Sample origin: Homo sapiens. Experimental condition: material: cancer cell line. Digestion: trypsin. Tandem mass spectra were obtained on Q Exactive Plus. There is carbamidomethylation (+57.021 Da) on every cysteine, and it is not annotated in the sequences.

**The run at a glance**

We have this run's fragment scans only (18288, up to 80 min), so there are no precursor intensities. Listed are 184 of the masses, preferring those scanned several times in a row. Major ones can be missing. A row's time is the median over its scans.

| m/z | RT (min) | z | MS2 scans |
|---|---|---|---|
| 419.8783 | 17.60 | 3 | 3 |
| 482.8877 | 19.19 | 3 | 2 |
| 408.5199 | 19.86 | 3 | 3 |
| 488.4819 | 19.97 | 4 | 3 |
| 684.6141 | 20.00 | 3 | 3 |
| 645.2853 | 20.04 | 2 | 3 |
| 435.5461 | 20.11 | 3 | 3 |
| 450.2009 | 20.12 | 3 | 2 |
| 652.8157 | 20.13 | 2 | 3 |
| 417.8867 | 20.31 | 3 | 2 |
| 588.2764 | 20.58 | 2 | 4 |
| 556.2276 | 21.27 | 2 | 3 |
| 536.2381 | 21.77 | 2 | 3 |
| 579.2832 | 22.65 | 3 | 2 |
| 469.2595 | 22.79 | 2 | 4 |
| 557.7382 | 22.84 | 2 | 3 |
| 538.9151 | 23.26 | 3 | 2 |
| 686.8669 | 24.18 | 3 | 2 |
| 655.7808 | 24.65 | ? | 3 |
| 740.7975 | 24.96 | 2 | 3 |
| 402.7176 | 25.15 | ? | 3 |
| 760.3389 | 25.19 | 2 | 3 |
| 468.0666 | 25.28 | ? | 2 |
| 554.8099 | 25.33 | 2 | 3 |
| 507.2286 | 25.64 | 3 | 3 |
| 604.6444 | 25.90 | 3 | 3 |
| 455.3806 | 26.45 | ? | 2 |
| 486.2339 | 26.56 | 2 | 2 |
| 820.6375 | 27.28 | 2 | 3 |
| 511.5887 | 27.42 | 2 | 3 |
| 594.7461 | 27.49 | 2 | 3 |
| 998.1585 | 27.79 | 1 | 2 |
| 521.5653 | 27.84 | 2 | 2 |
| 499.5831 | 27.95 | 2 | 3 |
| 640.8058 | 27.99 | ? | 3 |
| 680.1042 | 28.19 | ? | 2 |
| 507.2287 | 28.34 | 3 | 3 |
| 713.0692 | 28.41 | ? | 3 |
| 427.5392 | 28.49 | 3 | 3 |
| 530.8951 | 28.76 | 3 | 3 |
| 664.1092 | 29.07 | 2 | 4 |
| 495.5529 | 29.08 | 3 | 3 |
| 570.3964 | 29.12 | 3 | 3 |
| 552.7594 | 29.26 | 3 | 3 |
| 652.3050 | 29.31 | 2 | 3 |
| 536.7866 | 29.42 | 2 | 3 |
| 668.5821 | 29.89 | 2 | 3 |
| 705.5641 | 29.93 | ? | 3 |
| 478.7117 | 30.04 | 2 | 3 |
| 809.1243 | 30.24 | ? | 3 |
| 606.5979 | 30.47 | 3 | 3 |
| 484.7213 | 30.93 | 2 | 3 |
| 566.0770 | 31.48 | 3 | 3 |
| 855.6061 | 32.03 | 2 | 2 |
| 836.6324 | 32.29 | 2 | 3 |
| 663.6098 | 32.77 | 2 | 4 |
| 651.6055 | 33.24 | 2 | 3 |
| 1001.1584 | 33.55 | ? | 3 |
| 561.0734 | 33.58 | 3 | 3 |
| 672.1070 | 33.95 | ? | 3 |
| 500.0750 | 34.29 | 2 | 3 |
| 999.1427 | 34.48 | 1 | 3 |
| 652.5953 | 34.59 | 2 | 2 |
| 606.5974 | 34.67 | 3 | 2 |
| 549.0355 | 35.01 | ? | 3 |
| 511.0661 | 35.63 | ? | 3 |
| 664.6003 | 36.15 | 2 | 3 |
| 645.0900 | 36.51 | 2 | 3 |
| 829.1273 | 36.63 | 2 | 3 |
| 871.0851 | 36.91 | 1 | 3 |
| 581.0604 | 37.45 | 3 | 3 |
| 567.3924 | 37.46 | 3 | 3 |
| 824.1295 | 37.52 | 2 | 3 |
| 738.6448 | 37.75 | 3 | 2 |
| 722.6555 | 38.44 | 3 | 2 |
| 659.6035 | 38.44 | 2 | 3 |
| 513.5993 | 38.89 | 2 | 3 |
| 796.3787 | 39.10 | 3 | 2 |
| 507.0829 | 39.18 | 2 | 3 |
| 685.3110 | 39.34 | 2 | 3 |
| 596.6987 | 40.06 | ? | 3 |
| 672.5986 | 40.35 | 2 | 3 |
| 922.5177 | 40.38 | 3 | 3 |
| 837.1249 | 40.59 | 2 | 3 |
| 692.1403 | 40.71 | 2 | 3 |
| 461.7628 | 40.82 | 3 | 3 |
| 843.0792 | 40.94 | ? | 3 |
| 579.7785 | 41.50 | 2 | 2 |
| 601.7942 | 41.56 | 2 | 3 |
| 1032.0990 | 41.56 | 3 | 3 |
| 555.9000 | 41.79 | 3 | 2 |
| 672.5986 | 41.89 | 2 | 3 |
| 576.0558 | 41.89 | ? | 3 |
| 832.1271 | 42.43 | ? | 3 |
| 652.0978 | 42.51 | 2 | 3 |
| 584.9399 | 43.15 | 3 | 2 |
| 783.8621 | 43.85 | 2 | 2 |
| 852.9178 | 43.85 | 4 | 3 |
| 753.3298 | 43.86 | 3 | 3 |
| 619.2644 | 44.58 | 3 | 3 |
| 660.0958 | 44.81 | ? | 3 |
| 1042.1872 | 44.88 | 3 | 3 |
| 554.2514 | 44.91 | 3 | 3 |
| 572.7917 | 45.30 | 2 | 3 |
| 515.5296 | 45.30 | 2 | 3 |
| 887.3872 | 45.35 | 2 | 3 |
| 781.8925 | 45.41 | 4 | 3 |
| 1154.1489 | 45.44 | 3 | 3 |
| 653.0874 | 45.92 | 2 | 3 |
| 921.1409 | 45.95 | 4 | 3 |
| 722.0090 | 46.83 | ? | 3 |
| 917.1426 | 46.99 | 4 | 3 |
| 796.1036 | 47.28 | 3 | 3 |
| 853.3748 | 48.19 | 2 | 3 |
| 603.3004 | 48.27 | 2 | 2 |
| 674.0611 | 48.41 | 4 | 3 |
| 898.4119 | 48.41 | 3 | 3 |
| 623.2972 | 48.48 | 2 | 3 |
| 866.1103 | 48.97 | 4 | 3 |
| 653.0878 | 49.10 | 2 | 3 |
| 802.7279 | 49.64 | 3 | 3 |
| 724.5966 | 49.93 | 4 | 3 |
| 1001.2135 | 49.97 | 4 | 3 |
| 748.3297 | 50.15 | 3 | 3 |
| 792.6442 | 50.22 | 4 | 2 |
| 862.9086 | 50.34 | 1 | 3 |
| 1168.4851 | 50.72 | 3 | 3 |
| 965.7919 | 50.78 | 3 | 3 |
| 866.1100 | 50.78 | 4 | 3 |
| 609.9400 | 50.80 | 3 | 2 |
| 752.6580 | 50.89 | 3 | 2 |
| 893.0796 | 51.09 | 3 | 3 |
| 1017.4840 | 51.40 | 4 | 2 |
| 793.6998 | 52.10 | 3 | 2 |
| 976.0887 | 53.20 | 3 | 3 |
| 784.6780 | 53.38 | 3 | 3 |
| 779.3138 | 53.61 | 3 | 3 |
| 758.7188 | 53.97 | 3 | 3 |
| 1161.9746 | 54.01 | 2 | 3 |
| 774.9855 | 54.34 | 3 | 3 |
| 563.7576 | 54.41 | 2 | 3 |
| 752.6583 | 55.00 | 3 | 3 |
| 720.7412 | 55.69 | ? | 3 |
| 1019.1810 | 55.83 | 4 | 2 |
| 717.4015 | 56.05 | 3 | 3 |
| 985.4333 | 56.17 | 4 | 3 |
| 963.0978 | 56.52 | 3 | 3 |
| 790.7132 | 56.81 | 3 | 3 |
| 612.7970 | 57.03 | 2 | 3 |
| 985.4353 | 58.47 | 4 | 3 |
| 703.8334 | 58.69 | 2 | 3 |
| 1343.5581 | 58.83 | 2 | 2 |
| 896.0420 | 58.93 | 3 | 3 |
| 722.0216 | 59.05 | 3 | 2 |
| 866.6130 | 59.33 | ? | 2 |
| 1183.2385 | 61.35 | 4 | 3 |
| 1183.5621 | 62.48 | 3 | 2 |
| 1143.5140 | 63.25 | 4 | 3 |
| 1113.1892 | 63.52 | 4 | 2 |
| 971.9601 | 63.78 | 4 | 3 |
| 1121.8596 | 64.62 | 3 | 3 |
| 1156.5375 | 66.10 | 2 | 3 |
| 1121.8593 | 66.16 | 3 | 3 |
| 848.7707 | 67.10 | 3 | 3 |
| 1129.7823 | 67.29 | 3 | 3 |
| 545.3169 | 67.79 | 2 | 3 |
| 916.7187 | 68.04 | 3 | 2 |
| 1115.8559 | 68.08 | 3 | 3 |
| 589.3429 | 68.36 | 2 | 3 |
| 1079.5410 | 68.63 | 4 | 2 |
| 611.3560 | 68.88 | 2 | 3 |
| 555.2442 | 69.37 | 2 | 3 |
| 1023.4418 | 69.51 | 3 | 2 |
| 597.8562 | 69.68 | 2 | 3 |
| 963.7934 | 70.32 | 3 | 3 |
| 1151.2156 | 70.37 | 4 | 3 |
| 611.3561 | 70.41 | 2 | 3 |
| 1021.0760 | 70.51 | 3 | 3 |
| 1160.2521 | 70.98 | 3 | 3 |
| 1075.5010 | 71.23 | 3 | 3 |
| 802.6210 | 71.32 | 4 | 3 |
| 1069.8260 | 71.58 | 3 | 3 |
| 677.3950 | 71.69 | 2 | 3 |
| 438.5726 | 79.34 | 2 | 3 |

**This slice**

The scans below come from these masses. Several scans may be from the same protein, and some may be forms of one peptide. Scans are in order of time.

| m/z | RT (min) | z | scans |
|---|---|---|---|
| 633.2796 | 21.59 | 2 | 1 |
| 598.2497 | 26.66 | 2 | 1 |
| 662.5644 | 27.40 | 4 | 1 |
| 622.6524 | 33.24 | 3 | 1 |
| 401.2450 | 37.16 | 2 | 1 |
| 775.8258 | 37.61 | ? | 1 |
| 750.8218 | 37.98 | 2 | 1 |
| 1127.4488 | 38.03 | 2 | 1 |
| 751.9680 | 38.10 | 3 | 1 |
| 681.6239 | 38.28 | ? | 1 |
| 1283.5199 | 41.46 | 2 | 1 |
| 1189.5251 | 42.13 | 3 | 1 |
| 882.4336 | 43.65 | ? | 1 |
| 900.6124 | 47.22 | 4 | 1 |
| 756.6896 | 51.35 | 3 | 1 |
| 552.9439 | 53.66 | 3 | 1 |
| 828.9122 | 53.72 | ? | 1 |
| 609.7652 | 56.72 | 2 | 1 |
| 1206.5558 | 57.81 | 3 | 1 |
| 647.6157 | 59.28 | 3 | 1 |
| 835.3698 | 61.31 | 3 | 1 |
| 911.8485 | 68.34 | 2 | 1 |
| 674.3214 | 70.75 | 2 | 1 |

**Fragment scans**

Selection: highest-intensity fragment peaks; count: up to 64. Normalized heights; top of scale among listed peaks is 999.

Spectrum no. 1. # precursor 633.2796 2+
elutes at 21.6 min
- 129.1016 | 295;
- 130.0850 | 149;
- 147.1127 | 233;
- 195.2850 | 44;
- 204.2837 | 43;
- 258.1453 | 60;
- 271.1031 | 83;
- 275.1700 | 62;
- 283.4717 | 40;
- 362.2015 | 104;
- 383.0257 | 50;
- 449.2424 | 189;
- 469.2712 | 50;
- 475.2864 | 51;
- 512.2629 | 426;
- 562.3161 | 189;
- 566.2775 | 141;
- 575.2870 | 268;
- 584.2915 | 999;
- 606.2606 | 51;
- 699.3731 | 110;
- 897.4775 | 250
Possible identities:
1. GSGS[Phospho]PTHSLSQK, probability 0.98
Protein: Protein PIMREG (PIMREG, Q9BSJ6)
Fragment ions: 129.1016 (y1-18); 130.0850 (y1-17); 147.1127 (y1); 258.1453 (y2-17); 271.1031 (b4-98); 275.1700 (y2); 362.2015 (y3); 449.2424 (y8^2); 475.2864 (y4); 512.2629 (y10-98^2); 562.3161 (y5); 584.2915 (prec-98^2); 606.2606 (b7-98); 699.3731 (y6); 897.4775 (y8)

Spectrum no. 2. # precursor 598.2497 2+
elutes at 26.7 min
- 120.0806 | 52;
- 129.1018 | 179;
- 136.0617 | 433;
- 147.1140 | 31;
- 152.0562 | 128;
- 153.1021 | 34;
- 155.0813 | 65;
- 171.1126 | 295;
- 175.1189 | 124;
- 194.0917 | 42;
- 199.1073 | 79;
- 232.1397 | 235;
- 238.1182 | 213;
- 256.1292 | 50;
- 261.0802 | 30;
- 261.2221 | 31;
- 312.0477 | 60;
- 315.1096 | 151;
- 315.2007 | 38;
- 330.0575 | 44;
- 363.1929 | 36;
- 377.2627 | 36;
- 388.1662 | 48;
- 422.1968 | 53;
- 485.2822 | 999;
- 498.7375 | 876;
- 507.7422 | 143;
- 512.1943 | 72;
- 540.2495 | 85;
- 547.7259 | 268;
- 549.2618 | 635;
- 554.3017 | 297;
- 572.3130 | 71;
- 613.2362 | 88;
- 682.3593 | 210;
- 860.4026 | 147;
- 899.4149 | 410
Possible identities:
1. TPGCQS[Phospho]PGVGR, probability 0.99
Protein: Axin-2 (AXIN2, Q9Y2T1)
Fragment ions: 155.0813 (int. PG); 171.1126 (a2); 175.1189 (y1); 199.1073 (b2); 232.1397 (y2); 238.1182 (b3-18); 256.1292 (b3); 315.1096 (int. PGC); 485.2822 (y5); 498.7375 (y10-98^2); 547.7259 (y10^2); 549.2618 (prec-98^2); 554.3017 (y6-98); 613.2362 (b6-98); 682.3593 (y7-98); 899.4149 (y9-98)

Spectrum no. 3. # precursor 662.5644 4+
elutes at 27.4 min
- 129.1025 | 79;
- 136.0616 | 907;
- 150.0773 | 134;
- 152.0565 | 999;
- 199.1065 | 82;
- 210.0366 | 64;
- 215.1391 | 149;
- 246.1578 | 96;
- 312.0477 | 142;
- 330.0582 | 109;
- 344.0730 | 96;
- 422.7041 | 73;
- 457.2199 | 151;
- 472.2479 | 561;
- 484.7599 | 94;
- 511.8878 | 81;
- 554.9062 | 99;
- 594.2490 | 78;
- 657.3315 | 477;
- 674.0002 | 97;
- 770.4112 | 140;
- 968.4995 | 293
Possible identities:
1. QKSSPVNNHHS[Phospho]PGQTPTLGQPEAR, probability 0.20
2. QKSS[Phospho]PVNNHHSPGQTPTLGQPEAR, probability 0.20
3. QKSSPVNNHHSPGQT[Phospho]PTLGQPEAR, probability 0.10
The peaks do not settle the modification site.
Protein: Centrosomal protein of 170 kDa (CEP170, Q5SW79) (or a close relative), if the peptide is right
Fragment ions (best match): 246.1578 (y2); 472.2479 (y4); 484.7599 (y9^2); 657.3315 (y6); 770.4112 (y7); 968.4995 (y9)

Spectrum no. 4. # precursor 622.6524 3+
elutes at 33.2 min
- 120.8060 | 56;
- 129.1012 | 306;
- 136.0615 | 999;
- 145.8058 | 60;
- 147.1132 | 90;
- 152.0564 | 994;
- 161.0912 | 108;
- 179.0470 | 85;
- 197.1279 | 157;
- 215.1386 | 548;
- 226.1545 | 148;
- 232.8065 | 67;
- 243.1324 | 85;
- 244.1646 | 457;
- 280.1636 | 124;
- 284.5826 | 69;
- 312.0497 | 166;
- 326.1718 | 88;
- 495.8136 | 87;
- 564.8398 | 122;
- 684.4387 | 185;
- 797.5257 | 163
Possible identities:
1. ELTSTCS[Phospho]PIISKPKPK, probability 0.60
2. ELTS[Phospho]TCSPIISKPKPK, probability 0.10
3. ELT[Phospho]STCSPIISKPKPK, probability 0.10
4. ELTST[Phospho]CSPIISKPKPK, probability 0.05
The peaks do not settle the modification site.
Protein: Heat shock 70 kDa protein 4 (HSPA4, P34932)
Fragment ions (best match): 129.1012 (y1-18); 147.1132 (y1); 215.1386 (a2); 226.1545 (y2-18); 243.1324 (b2); 244.1646 (y2); 326.1718 (b3-18); 495.8136 (y9-17^2); 684.4387 (y6); 797.5257 (y7)

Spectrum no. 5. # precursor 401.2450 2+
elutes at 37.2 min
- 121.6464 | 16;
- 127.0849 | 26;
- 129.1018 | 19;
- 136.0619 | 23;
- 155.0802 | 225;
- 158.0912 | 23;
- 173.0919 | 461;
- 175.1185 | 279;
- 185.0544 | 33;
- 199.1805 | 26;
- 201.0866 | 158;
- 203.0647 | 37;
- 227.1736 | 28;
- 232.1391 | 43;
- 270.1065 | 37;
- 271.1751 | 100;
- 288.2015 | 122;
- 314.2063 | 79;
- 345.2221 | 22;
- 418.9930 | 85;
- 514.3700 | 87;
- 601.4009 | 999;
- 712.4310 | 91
Possible identities:
1. AESIIIR, probability 0.50
2. AESLLLR, probability 0.50
These differ only by I and L, which have the same mass.
Protein: Forkhead box protein D1 (FOXD1, Q16676) (or a close relative)
Fragment ions (best match): 158.0912 (y1-17); 173.0919 (a2); 175.1185 (y1); 199.1805 (int. II-28); 201.0866 (b2); 227.1736 (int. II); 270.1065 (b3-18); 271.1751 (y2-17); 288.2015 (y2); 314.2063 (int. SII); 514.3700 (y4); 601.4009 (y5); 712.4310 (y6-18)

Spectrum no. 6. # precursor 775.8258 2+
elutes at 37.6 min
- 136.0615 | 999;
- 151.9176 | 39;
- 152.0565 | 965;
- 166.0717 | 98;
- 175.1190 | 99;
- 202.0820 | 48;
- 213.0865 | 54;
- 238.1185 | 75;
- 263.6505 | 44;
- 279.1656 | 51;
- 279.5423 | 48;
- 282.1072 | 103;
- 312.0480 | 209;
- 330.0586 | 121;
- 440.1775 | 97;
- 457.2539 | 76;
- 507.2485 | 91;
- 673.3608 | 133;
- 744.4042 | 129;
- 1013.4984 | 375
Possible identities:
1. DPSAS[Phospho]PGDAGEQAIR, probability 0.65
2. DPS[Phospho]ASPGDAGEQAIR, probability 0.25
The peaks do not settle the modification site.
Protein: Vinculin (VCL, P18206)
Fragment ions (best match): 175.1190 (y1); 213.0865 (b2); 282.1072 (b3-18); 440.1775 (b5-98); 507.2485 (y10^2); 673.3608 (y6); 744.4042 (y7); 1013.4984 (y10)

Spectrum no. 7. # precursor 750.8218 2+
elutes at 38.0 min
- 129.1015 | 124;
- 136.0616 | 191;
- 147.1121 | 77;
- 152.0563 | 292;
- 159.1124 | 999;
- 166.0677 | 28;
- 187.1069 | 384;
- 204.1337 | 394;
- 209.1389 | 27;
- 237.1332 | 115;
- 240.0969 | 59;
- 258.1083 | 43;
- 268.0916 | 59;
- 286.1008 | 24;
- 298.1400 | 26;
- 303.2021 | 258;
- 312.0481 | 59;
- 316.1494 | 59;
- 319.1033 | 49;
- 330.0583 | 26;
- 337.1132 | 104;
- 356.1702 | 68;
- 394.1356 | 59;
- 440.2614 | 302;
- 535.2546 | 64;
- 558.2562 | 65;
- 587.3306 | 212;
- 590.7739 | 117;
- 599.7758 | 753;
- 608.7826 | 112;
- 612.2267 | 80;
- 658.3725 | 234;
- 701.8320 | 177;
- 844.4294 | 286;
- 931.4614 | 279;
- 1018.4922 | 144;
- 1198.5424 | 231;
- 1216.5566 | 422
Possible identities:
1. SVES[Phospho]SSGEAFHVGK, probability 0.98
Protein: Alpha-2-HS-glycoprotein (AHSG, P12763, Bos taurus), a common contaminant
Fragment ions: 129.1015 (y1-18); 147.1121 (y1); 159.1124 (a2); 187.1069 (b2); 204.1337 (y2); 209.1389 (int. HV-28); 237.1332 (int. HV); 240.0969 (int. GEA-18); 258.1083 (int. GEA); 298.1400 (b3-18); 303.2021 (y3); 316.1494 (b3); 356.1702 (int. AFH); 440.2614 (y4); 587.3306 (y5); 608.7826 (y12-98^2); 658.3725 (y6); 701.8320 (prec-98^2); 844.4294 (y8); 931.4614 (y9); 1018.4922 (y10); 1216.5566 (y12-98)

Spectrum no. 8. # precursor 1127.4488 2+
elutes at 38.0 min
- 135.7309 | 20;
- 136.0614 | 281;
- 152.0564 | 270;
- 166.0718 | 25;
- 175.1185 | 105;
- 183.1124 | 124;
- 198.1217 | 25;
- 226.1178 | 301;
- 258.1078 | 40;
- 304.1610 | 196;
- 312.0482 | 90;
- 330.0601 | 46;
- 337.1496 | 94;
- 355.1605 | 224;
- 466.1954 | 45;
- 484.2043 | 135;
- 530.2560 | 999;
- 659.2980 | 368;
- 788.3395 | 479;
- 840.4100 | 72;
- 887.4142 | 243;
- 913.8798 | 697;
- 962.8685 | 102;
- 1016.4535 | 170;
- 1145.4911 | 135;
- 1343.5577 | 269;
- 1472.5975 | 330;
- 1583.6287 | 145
Possible identities:
1. VTEPQEES[Phospho]EEEVEEPEER, probability 0.99
Protein: Ras GTPase-activating protein-binding protein 1 (G3BP1, Q13283)
Fragment ions: 175.1185 (y1); 183.1124 (b2-18); 198.1217 (int. PQ-28); 226.1178 (int. PQ); 258.1078 (int. QE); 304.1610 (y2); 337.1496 (int. EPQ-18); 355.1605 (int. EPQ); 484.2043 (int. EPQE); 530.2560 (y4); 659.2980 (y5); 788.3395 (y6); 887.4142 (y7); 913.8798 (y15-98^2); 962.8685 (y15^2); 1016.4535 (y8); 1145.4911 (y9); 1343.5577 (y11-98); 1472.5975 (y12-98)

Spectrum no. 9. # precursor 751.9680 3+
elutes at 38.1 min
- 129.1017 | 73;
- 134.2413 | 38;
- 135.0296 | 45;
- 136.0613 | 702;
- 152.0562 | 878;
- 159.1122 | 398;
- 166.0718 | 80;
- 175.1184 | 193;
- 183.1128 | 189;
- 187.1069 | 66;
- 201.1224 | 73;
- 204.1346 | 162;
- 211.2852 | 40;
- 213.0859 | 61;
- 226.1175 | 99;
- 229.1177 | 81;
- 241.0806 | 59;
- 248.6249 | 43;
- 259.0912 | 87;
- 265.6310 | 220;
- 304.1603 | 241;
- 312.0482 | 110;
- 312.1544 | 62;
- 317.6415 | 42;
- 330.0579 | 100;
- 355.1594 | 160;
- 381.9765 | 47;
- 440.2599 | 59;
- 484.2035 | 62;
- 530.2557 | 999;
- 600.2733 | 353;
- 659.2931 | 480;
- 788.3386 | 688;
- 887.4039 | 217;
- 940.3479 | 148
Same neutral mass as scan 8, at another charge and at about the same time. Recurring here: that scan's y1, y2, y4, y5, y6 and y7.
Possible identities:
1. VTEPQEES[Phospho]EEEVEEPEER, probability 0.80
2. VT[Phospho]EPQEESEEEVEEPEER, probability 0.10
The peaks do not settle the modification site.
Protein: Ras GTPase-activating protein-binding protein 1 (G3BP1, Q13283)
Fragment ions (best match): 175.1184 (y1); 183.1128 (b2-18); 201.1224 (b2); 226.1175 (int. PQ); 229.1177 (int. EV); 241.0806 (int. EE-18); 259.0912 (int. EE); 265.6310 (y4^2); 304.1603 (y2); 312.1544 (b3-18); 355.1594 (int. EPQ); 484.2035 (int. EPQE); 530.2557 (y4); 659.2931 (y5); 788.3386 (y6); 887.4039 (y7)

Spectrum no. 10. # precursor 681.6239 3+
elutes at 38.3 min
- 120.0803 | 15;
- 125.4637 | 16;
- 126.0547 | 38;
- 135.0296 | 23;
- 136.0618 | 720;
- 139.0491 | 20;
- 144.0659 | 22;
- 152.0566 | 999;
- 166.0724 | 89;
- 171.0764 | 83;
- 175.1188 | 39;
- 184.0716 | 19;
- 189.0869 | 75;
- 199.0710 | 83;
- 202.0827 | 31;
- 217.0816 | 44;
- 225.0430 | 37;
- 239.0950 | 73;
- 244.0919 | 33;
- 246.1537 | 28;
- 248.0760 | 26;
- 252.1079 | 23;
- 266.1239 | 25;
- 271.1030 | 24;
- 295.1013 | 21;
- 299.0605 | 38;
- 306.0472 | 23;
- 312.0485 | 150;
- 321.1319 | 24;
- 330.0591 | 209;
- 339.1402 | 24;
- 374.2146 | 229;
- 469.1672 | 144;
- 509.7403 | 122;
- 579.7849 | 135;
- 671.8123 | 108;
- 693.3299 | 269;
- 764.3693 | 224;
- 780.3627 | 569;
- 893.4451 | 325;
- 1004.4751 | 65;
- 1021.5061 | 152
Possible identities:
1. ESSNS[Phospho]VSNHQLSGFDQAR, probability 0.70
2. ESSNSVS[Phospho]NHQLSGFDQAR, probability 0.25
The peaks do not settle the modification site.
Protein: HBS1-like protein (HBS1L, Q9Y450)
Fragment ions (best match): 120.0803 (immonium F); 175.1188 (y1); 184.0716 (int. SN-18); 189.0869 (a2); 199.0710 (b2-18); 202.0827 (int. SN); 217.0816 (b2); 244.0919 (int. DQ); 246.1537 (y2); 252.1079 (int. NH); 266.1239 (int. HQ); 321.1319 (int. SNH-18); 339.1402 (int. SNH); 374.2146 (y3); 579.7849 (y10^2); 671.8123 (y12-17^2); 693.3299 (y6); 764.3693 (y14-98^2); 780.3627 (y7); 893.4451 (y8); 1004.4751 (y9-17); 1021.5061 (y9)

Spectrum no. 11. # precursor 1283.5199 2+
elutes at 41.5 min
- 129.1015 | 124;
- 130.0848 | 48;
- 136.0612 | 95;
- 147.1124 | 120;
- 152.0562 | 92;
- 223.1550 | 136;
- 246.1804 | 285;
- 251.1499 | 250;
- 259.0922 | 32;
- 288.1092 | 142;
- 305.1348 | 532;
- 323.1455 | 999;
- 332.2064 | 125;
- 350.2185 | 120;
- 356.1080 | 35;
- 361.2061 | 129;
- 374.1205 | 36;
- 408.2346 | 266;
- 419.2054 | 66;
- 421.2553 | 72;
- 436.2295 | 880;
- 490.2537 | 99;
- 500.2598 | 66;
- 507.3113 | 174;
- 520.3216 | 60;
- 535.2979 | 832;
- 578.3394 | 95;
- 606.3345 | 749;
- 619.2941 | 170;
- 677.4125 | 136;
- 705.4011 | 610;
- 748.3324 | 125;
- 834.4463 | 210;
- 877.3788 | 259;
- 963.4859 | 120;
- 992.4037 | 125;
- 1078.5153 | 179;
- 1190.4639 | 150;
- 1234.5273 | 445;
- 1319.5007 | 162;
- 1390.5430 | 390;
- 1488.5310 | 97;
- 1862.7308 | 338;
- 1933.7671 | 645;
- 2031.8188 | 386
Possible identities:
1. GQHLVAVEEDAES[Phospho]EDEEEEDVK, probability 0.99
Protein: Nucleophosmin (NPM1, P06748)
Fragment ions: 129.1015 (y1-18); 130.0848 (y1-17); 147.1124 (y1); 223.1550 (int. HL-28); 246.1804 (y2); 251.1499 (int. HL); 259.0922 (int. EE); 305.1348 (b3-18); 323.1455 (b3); 350.2185 (int. HLV); 356.1080 (int. EED-18); 361.2061 (y3); 374.1205 (int. EED); 408.2346 (a4); 419.2054 (b4-17); 421.2553 (int. HLVA); 436.2295 (b4); 490.2537 (y4); 535.2979 (b5); 578.3394 (a6); 606.3345 (b6); 619.2941 (y5); 677.4125 (a7); 705.4011 (b7); 748.3324 (y6); 834.4463 (b8); 877.3788 (y7); 963.4859 (b9); 992.4037 (y8); 1078.5153 (b10); 1190.4639 (y10-98); 1234.5273 (prec-98^2); 1319.5007 (y11-98); 1390.5430 (y12-98); 1488.5310 (y12); 1862.7308 (y16-98); 1933.7671 (y17-98)

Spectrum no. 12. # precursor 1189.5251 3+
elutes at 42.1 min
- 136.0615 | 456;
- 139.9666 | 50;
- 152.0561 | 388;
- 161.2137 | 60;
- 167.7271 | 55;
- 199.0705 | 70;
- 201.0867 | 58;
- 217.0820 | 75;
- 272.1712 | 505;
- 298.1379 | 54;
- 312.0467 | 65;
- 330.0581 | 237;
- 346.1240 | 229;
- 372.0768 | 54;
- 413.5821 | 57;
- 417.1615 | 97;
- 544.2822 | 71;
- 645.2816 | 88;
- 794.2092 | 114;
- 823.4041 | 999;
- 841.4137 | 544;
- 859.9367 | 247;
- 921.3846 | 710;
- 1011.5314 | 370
Possible identities:
1. VSEEAESQQQWDTSKGEQVSQNGLPAEQGS[Phospho]PR, probability 0.45
2. VSEEAESQQQWDTSKGEQVS[Phospho]QNGLPAEQGSPR, probability 0.10
The peaks do not settle the modification site.
Protein: Spectrin beta chain, non-erythrocytic 1 (SPTBN1, Q01082), if the peptide is right
Fragment ions (best match): 199.0705 (int. SE-18); 201.0867 (int. EA); 217.0820 (int. SE); 272.1712 (y2); 298.1379 (b3-18); 346.1240 (int. SEE); 417.1615 (int. SEEA); 645.2816 (b6); 823.4041 (y8-98); 921.3846 (y8)

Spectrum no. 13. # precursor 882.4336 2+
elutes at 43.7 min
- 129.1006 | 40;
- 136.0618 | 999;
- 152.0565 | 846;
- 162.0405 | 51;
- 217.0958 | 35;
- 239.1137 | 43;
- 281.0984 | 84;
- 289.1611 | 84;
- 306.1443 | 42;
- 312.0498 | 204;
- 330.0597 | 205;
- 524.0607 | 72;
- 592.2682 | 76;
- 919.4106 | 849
Possible identities:
1. FSALQQAVPTESTDNR, probability 0.90
Protein: Eukaryotic translation initiation factor 4 gamma 1 (EIF4G1, Q04637)
Fragment ions: 217.0958 (b2-18); 289.1611 (y2); 306.1443 (b3); 592.2682 (y5); 919.4106 (y8)

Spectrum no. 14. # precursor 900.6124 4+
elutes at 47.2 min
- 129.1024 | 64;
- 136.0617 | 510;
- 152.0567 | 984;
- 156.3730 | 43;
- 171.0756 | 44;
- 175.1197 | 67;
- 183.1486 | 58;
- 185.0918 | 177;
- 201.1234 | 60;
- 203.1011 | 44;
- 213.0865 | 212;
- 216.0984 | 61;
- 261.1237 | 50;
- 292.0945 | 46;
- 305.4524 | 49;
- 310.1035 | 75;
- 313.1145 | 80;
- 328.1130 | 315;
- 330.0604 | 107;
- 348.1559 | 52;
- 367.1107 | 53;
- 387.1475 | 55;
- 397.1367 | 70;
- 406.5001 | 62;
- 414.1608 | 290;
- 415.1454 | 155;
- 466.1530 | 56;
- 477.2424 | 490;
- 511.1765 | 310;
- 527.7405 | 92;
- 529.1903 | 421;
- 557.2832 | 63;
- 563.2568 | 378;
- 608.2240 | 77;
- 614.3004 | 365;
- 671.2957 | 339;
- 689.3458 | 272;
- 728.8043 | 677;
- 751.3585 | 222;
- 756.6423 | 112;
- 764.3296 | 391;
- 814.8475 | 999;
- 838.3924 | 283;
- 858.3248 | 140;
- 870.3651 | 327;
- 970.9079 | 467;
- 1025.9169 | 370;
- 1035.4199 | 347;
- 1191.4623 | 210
Possible identities:
1. DPDSNPYSLLDNTES[Phospho]DQTADTDASESHHSTNR, probability 0.95
Protein: RNA-binding protein FXR1 (FXR1, P51114)
Fragment ions: 175.1197 (y1); 185.0918 (a2); 201.1234 (int. SL); 213.0865 (b2); 216.0984 (int. NT); 261.1237 (int. PY); 310.1035 (b3-18); 328.1130 (b3); 348.1559 (int. PYS); 397.1367 (b4-18); 414.1608 (int. PDSN); 415.1454 (b4); 477.2424 (y4); 511.1765 (b5-18); 527.7405 (y9^2); 529.1903 (b5); 563.2568 (y10^2); 608.2240 (b6-18); 614.3004 (y5); 671.2957 (y12^2); 728.8043 (y13^2); 751.3585 (y6); 764.3296 (y14^2); 814.8475 (y15^2); 838.3924 (y7); 858.3248 (b8-18); 870.3651 (y16-17^2); 970.9079 (y18-98^2); 1035.4199 (y19-98^2)

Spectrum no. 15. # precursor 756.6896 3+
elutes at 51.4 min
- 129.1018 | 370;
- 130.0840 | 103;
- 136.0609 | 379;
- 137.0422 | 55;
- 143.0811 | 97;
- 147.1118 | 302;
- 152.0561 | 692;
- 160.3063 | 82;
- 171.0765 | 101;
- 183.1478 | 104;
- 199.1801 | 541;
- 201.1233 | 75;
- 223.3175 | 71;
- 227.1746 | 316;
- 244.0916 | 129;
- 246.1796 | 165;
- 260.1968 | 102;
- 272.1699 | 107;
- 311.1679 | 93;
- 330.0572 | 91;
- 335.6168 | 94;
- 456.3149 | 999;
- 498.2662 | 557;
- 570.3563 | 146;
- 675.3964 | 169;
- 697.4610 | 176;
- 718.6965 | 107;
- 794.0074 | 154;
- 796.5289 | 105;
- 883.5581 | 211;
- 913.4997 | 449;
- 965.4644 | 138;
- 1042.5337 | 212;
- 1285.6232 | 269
Possible identities:
1. S[Phospho]TSSAM[Oxidation]SGSHQDLSVIQPIVK, probability 0.40
2. ST[Phospho]SSAM[Oxidation]SGSHQDLSVIQPIVK, probability 0.15
3. STSS[Phospho]AM[Oxidation]SGSHQDLSVIQPIVK, probability 0.10
4. STS[Phospho]SAM[Oxidation]SGSHQDLSVIQPIVK, probability 0.10
The peaks do not settle the modification site.
Protein: Rab-3A-interacting protein (RAB3IP, Q96QF0), if the peptide is right
Fragment ions (best match): 129.1018 (y1-18); 130.0840 (y1-17); 147.1118 (y1); 171.0765 (b2-98); 246.1796 (y2); 456.3149 (y4); 697.4610 (y6); 796.5289 (y7); 883.5581 (y8)

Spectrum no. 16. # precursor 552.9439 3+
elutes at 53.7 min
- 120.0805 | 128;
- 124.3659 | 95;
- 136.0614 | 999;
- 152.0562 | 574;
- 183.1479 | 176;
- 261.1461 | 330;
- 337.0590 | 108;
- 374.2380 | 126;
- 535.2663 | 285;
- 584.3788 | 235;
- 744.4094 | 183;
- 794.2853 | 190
Possible identities:
1. LPPAAAS[Phospho]PGACPLLGGK, probability 0.60
Protein: Axin-2 (AXIN2, Q9Y2T1), if the peptide is right
Fragment ions: 183.1479 (a2); 374.2380 (y4); 584.3788 (y6); 744.4094 (y7)

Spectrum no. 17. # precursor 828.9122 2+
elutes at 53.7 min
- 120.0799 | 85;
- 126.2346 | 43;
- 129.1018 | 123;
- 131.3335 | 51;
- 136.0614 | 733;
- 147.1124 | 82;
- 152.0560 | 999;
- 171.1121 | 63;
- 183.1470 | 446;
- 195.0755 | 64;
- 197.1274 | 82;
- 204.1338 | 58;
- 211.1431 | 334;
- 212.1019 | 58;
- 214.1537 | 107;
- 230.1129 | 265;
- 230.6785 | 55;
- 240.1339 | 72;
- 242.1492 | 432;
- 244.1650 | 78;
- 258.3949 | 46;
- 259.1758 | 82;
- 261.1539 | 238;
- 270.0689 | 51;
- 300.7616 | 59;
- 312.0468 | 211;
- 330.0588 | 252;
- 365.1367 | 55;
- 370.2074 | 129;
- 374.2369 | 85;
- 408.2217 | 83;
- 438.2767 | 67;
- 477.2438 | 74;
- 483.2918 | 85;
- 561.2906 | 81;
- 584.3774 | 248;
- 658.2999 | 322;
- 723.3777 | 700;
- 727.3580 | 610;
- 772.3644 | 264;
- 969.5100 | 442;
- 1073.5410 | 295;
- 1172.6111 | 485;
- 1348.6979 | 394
Possible identities:
1. LPPAAAS[Phospho]PGACPLLGGK, probability 0.99
Protein: Axin-2 (AXIN2, Q9Y2T1)
Fragment ions: 129.1018 (y1-18); 147.1124 (y1); 183.1470 (a2); 204.1338 (y2); 211.1431 (b2); 240.1339 (int. PAA); 261.1539 (y3); 374.2369 (y4); 408.2217 (y8^2); 584.3774 (y6); 723.3777 (y16-98^2); 772.3644 (y16^2); 969.5100 (y10); 1348.6979 (y15-98)

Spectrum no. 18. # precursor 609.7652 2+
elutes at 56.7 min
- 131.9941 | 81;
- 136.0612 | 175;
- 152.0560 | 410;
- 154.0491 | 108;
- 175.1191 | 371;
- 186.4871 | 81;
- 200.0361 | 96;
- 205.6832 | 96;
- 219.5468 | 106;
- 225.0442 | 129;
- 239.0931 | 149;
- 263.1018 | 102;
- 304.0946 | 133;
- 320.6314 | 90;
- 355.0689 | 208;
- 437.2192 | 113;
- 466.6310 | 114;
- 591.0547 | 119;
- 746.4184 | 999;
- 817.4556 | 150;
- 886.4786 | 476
Possible identities:
1. SM[Oxidation]S[Phospho]APVIFDR, probability 0.85
2. S[Phospho]M[Oxidation]SAPVIFDR, probability 0.10
The peaks do not settle the modification site.
Protein: Sorting nexin-2 (SNX2, O60749)
Fragment ions (best match): 175.1191 (y1); 263.1018 (int. FD); 304.0946 (b3-98); 437.2192 (y3); 746.4184 (y6); 817.4556 (y7); 886.4786 (y8-98)

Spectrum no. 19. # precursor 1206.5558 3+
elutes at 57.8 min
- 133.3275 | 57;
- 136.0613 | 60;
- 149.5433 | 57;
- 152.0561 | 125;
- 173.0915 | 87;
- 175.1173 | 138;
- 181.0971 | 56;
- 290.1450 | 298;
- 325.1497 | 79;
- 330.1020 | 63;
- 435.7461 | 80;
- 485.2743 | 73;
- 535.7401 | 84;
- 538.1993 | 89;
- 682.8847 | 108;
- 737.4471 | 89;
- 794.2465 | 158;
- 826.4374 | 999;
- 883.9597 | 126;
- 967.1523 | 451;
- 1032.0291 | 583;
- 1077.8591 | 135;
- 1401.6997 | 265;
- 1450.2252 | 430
Possible identities:
1. TAS[Phospho]TPT[Phospho]PPQTGGGLEPQAN[Deamidated]GETPQVAVIVRPDDR, probability 0.90
Protein: Eukaryotic translation initiation factor 4 gamma 1 (EIF4G1, Q04637)
Fragment ions: 173.0915 (b2); 175.1173 (y1); 290.1450 (y2); 435.7461 (y7^2); 485.2743 (y8^2); 682.8847 (y12^2); 826.4374 (y15^2); 883.9597 (y16^2); 1032.0291 (y19^2); 1401.6997 (y27^2); 1450.2252 (y28^2)

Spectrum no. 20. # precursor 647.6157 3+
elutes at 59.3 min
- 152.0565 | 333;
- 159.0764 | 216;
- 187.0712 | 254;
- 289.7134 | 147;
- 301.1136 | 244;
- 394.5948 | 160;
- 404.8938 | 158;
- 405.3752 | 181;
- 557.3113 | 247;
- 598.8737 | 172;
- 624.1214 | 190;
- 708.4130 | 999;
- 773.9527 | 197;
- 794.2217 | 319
Possible identities:
1. DANIMS[Phospho]PGS[Phospho]SLPSLHVR, probability 0.25
2. DANIMS[Phospho]PGSS[Phospho]LPSLHVR, probability 0.25
3. DANIMSPGS[Phospho]S[Phospho]LPSLHVR, probability 0.05
The peaks do not settle the modification site.
Protein: Adenomatous polyposis coli protein (APC, P25054), if the peptide is right
Fragment ions (best match): 159.0764 (a2); 187.0712 (b2); 301.1136 (b3); 708.4130 (y6)

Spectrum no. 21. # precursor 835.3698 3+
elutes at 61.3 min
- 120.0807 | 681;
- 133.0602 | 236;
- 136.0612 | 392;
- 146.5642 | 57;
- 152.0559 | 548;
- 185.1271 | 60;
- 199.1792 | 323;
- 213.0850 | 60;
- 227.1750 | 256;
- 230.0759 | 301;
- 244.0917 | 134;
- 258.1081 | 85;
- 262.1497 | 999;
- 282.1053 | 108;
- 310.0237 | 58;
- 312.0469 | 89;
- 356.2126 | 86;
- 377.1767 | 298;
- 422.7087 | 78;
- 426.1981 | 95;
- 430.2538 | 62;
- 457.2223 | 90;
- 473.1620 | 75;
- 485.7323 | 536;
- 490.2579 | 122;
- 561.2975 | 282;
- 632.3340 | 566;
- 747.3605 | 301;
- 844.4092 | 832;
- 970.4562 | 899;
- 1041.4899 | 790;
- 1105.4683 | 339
Possible identities:
1. ILEYNNENDFLAGS[Phospho]PDAAIDSR, probability 0.99
Protein: RNA-binding protein MEX3A (MEX3A, A1L020)
Fragment ions: 120.0807 (immonium F); 185.1271 (int. LA); 199.1792 (a2); 213.0850 (int. PD); 227.1750 (b2); 230.0759 (int. ND); 244.0917 (int. NE); 258.1081 (int. DAA); 262.1497 (y2); 356.2126 (b3); 377.1767 (y3); 422.7087 (y8^2); 457.2223 (y9-98^2); 473.1620 (int. NEND); 485.7323 (y10-98^2); 490.2579 (y4); 561.2975 (y5); 632.3340 (y6); 747.3605 (b6); 844.4092 (y8); 970.4562 (y10-98); 1041.4899 (y11-98); 1105.4683 (b9)

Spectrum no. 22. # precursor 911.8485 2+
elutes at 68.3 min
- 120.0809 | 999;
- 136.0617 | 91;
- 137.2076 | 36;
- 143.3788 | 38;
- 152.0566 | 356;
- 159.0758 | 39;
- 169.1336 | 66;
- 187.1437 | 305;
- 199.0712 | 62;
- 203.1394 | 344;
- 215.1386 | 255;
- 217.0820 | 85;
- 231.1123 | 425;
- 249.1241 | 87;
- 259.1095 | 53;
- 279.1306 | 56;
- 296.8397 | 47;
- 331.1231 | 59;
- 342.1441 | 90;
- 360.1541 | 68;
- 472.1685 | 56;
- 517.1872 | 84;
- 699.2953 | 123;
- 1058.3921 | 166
Possible identities:
1. ASGDGES[Phospho]LDEDSEFTLA, probability 0.75
2. ASGDGESLDEDS[Phospho]EFTLA, probability 0.10
The peaks do not settle the modification site.
Protein: Nucleosome assembly protein 1-like 4 (NAP1L4, Q99733)
Fragment ions (best match): 120.0809 (immonium F); 159.0758 (b2); 187.1437 (int. TL-28); 199.0712 (int. SE-18); 203.1394 (y2); 215.1386 (int. TL); 217.0820 (int. SE); 231.1123 (int. FT-18); 249.1241 (int. FT); 331.1231 (b4); 517.1872 (b6); 699.2953 (b8-98); 1058.3921 (b11-98)

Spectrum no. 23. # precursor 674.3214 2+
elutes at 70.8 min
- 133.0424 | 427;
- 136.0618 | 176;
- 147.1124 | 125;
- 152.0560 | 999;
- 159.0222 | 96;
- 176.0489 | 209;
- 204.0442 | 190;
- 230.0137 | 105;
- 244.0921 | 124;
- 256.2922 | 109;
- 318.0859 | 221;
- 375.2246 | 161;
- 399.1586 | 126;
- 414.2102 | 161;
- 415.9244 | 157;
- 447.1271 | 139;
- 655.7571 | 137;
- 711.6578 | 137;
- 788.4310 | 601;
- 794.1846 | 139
Possible identities: not identified

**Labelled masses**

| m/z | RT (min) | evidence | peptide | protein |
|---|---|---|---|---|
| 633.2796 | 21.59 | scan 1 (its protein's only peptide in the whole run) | GSGS[Phospho]PTHSLSQK | PIMREG (rests on one peptide) |
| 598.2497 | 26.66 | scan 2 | TPGCQS[Phospho]PGVGR | AXIN2 |
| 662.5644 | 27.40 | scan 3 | QKSSPVNNHHS[Phospho]PGQTPTLGQPEAR (only a guess) | CEP170 (or a close relative), if the peptide is right |
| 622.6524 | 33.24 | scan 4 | ELTSTCS[Phospho]PIISKPKPK (site uncertain) | HSPA4 |
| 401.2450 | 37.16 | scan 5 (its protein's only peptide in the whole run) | AESIIIR (I or L uncertain) | FOXD1 (or a close relative) (rests on one peptide) |
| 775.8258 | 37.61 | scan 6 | DPSAS[Phospho]PGDAGEQAIR (site uncertain) | VCL |
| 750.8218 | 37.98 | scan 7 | SVES[Phospho]SSGEAFHVGK | AHSG of Bos taurus, a contaminant |
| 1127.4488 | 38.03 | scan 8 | VTEPQEES[Phospho]EEEVEEPEER | G3BP1 |
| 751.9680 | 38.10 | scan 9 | VTEPQEES[Phospho]EEEVEEPEER (site uncertain) | G3BP1 |
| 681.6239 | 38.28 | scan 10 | ESSNS[Phospho]VSNHQLSGFDQAR (site uncertain) | HBS1L |
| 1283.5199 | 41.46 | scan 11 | GQHLVAVEEDAES[Phospho]EDEEEEDVK | NPM1 |
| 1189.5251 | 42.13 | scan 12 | VSEEAESQQQWDTSKGEQVSQNGLPAEQGS[Phospho]PR (only a guess) | SPTBN1, if the peptide is right |
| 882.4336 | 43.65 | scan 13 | FSALQQAVPTESTDNR | EIF4G1 |
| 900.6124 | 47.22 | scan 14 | DPDSNPYSLLDNTES[Phospho]DQTADTDASESHHSTNR | FXR1 |
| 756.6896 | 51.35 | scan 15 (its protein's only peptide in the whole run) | S[Phospho]TSSAM[Oxidation]SGSHQDLSVIQPIVK (only a guess) | RAB3IP, if the peptide is right (rests on one peptide) |
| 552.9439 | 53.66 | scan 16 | LPPAAAS[Phospho]PGACPLLGGK (uncertain) | AXIN2, if the peptide is right |
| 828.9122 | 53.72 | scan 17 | LPPAAAS[Phospho]PGACPLLGGK | AXIN2 |
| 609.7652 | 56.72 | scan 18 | SM[Oxidation]S[Phospho]APVIFDR (site uncertain) | SNX2 |
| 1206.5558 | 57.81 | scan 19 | TAS[Phospho]TPT[Phospho]PPQTGGGLEPQAN[Deamidated]GETPQVAVIVRPDDR | EIF4G1 |
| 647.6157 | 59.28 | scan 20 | DANIMS[Phospho]PGS[Phospho]SLPSLHVR (only a guess) | APC, if the peptide is right |
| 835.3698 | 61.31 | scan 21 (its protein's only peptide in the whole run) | ILEYNNENDFLAGS[Phospho]PDAAIDSR | MEX3A (rests on one peptide) |
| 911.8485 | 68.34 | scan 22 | ASGDGES[Phospho]LDEDSEFTLA (site uncertain) | NAP1L4 |
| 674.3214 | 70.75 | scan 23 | unlabelled | - |

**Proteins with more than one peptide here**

- Scans 2 and 17: 2 peptides of Axin-2 (AXIN2, Q9Y2T1). These scans cover residues 449-459 and 487-503 of its 843 residues. Scan 16 may belong here too.
- Scans 13 and 19: 2 peptides of Eukaryotic translation initiation factor 4 gamma 1 (EIF4G1, Q04637). These scans cover residues 202-235 and 1123-1138 of its 1599 residues.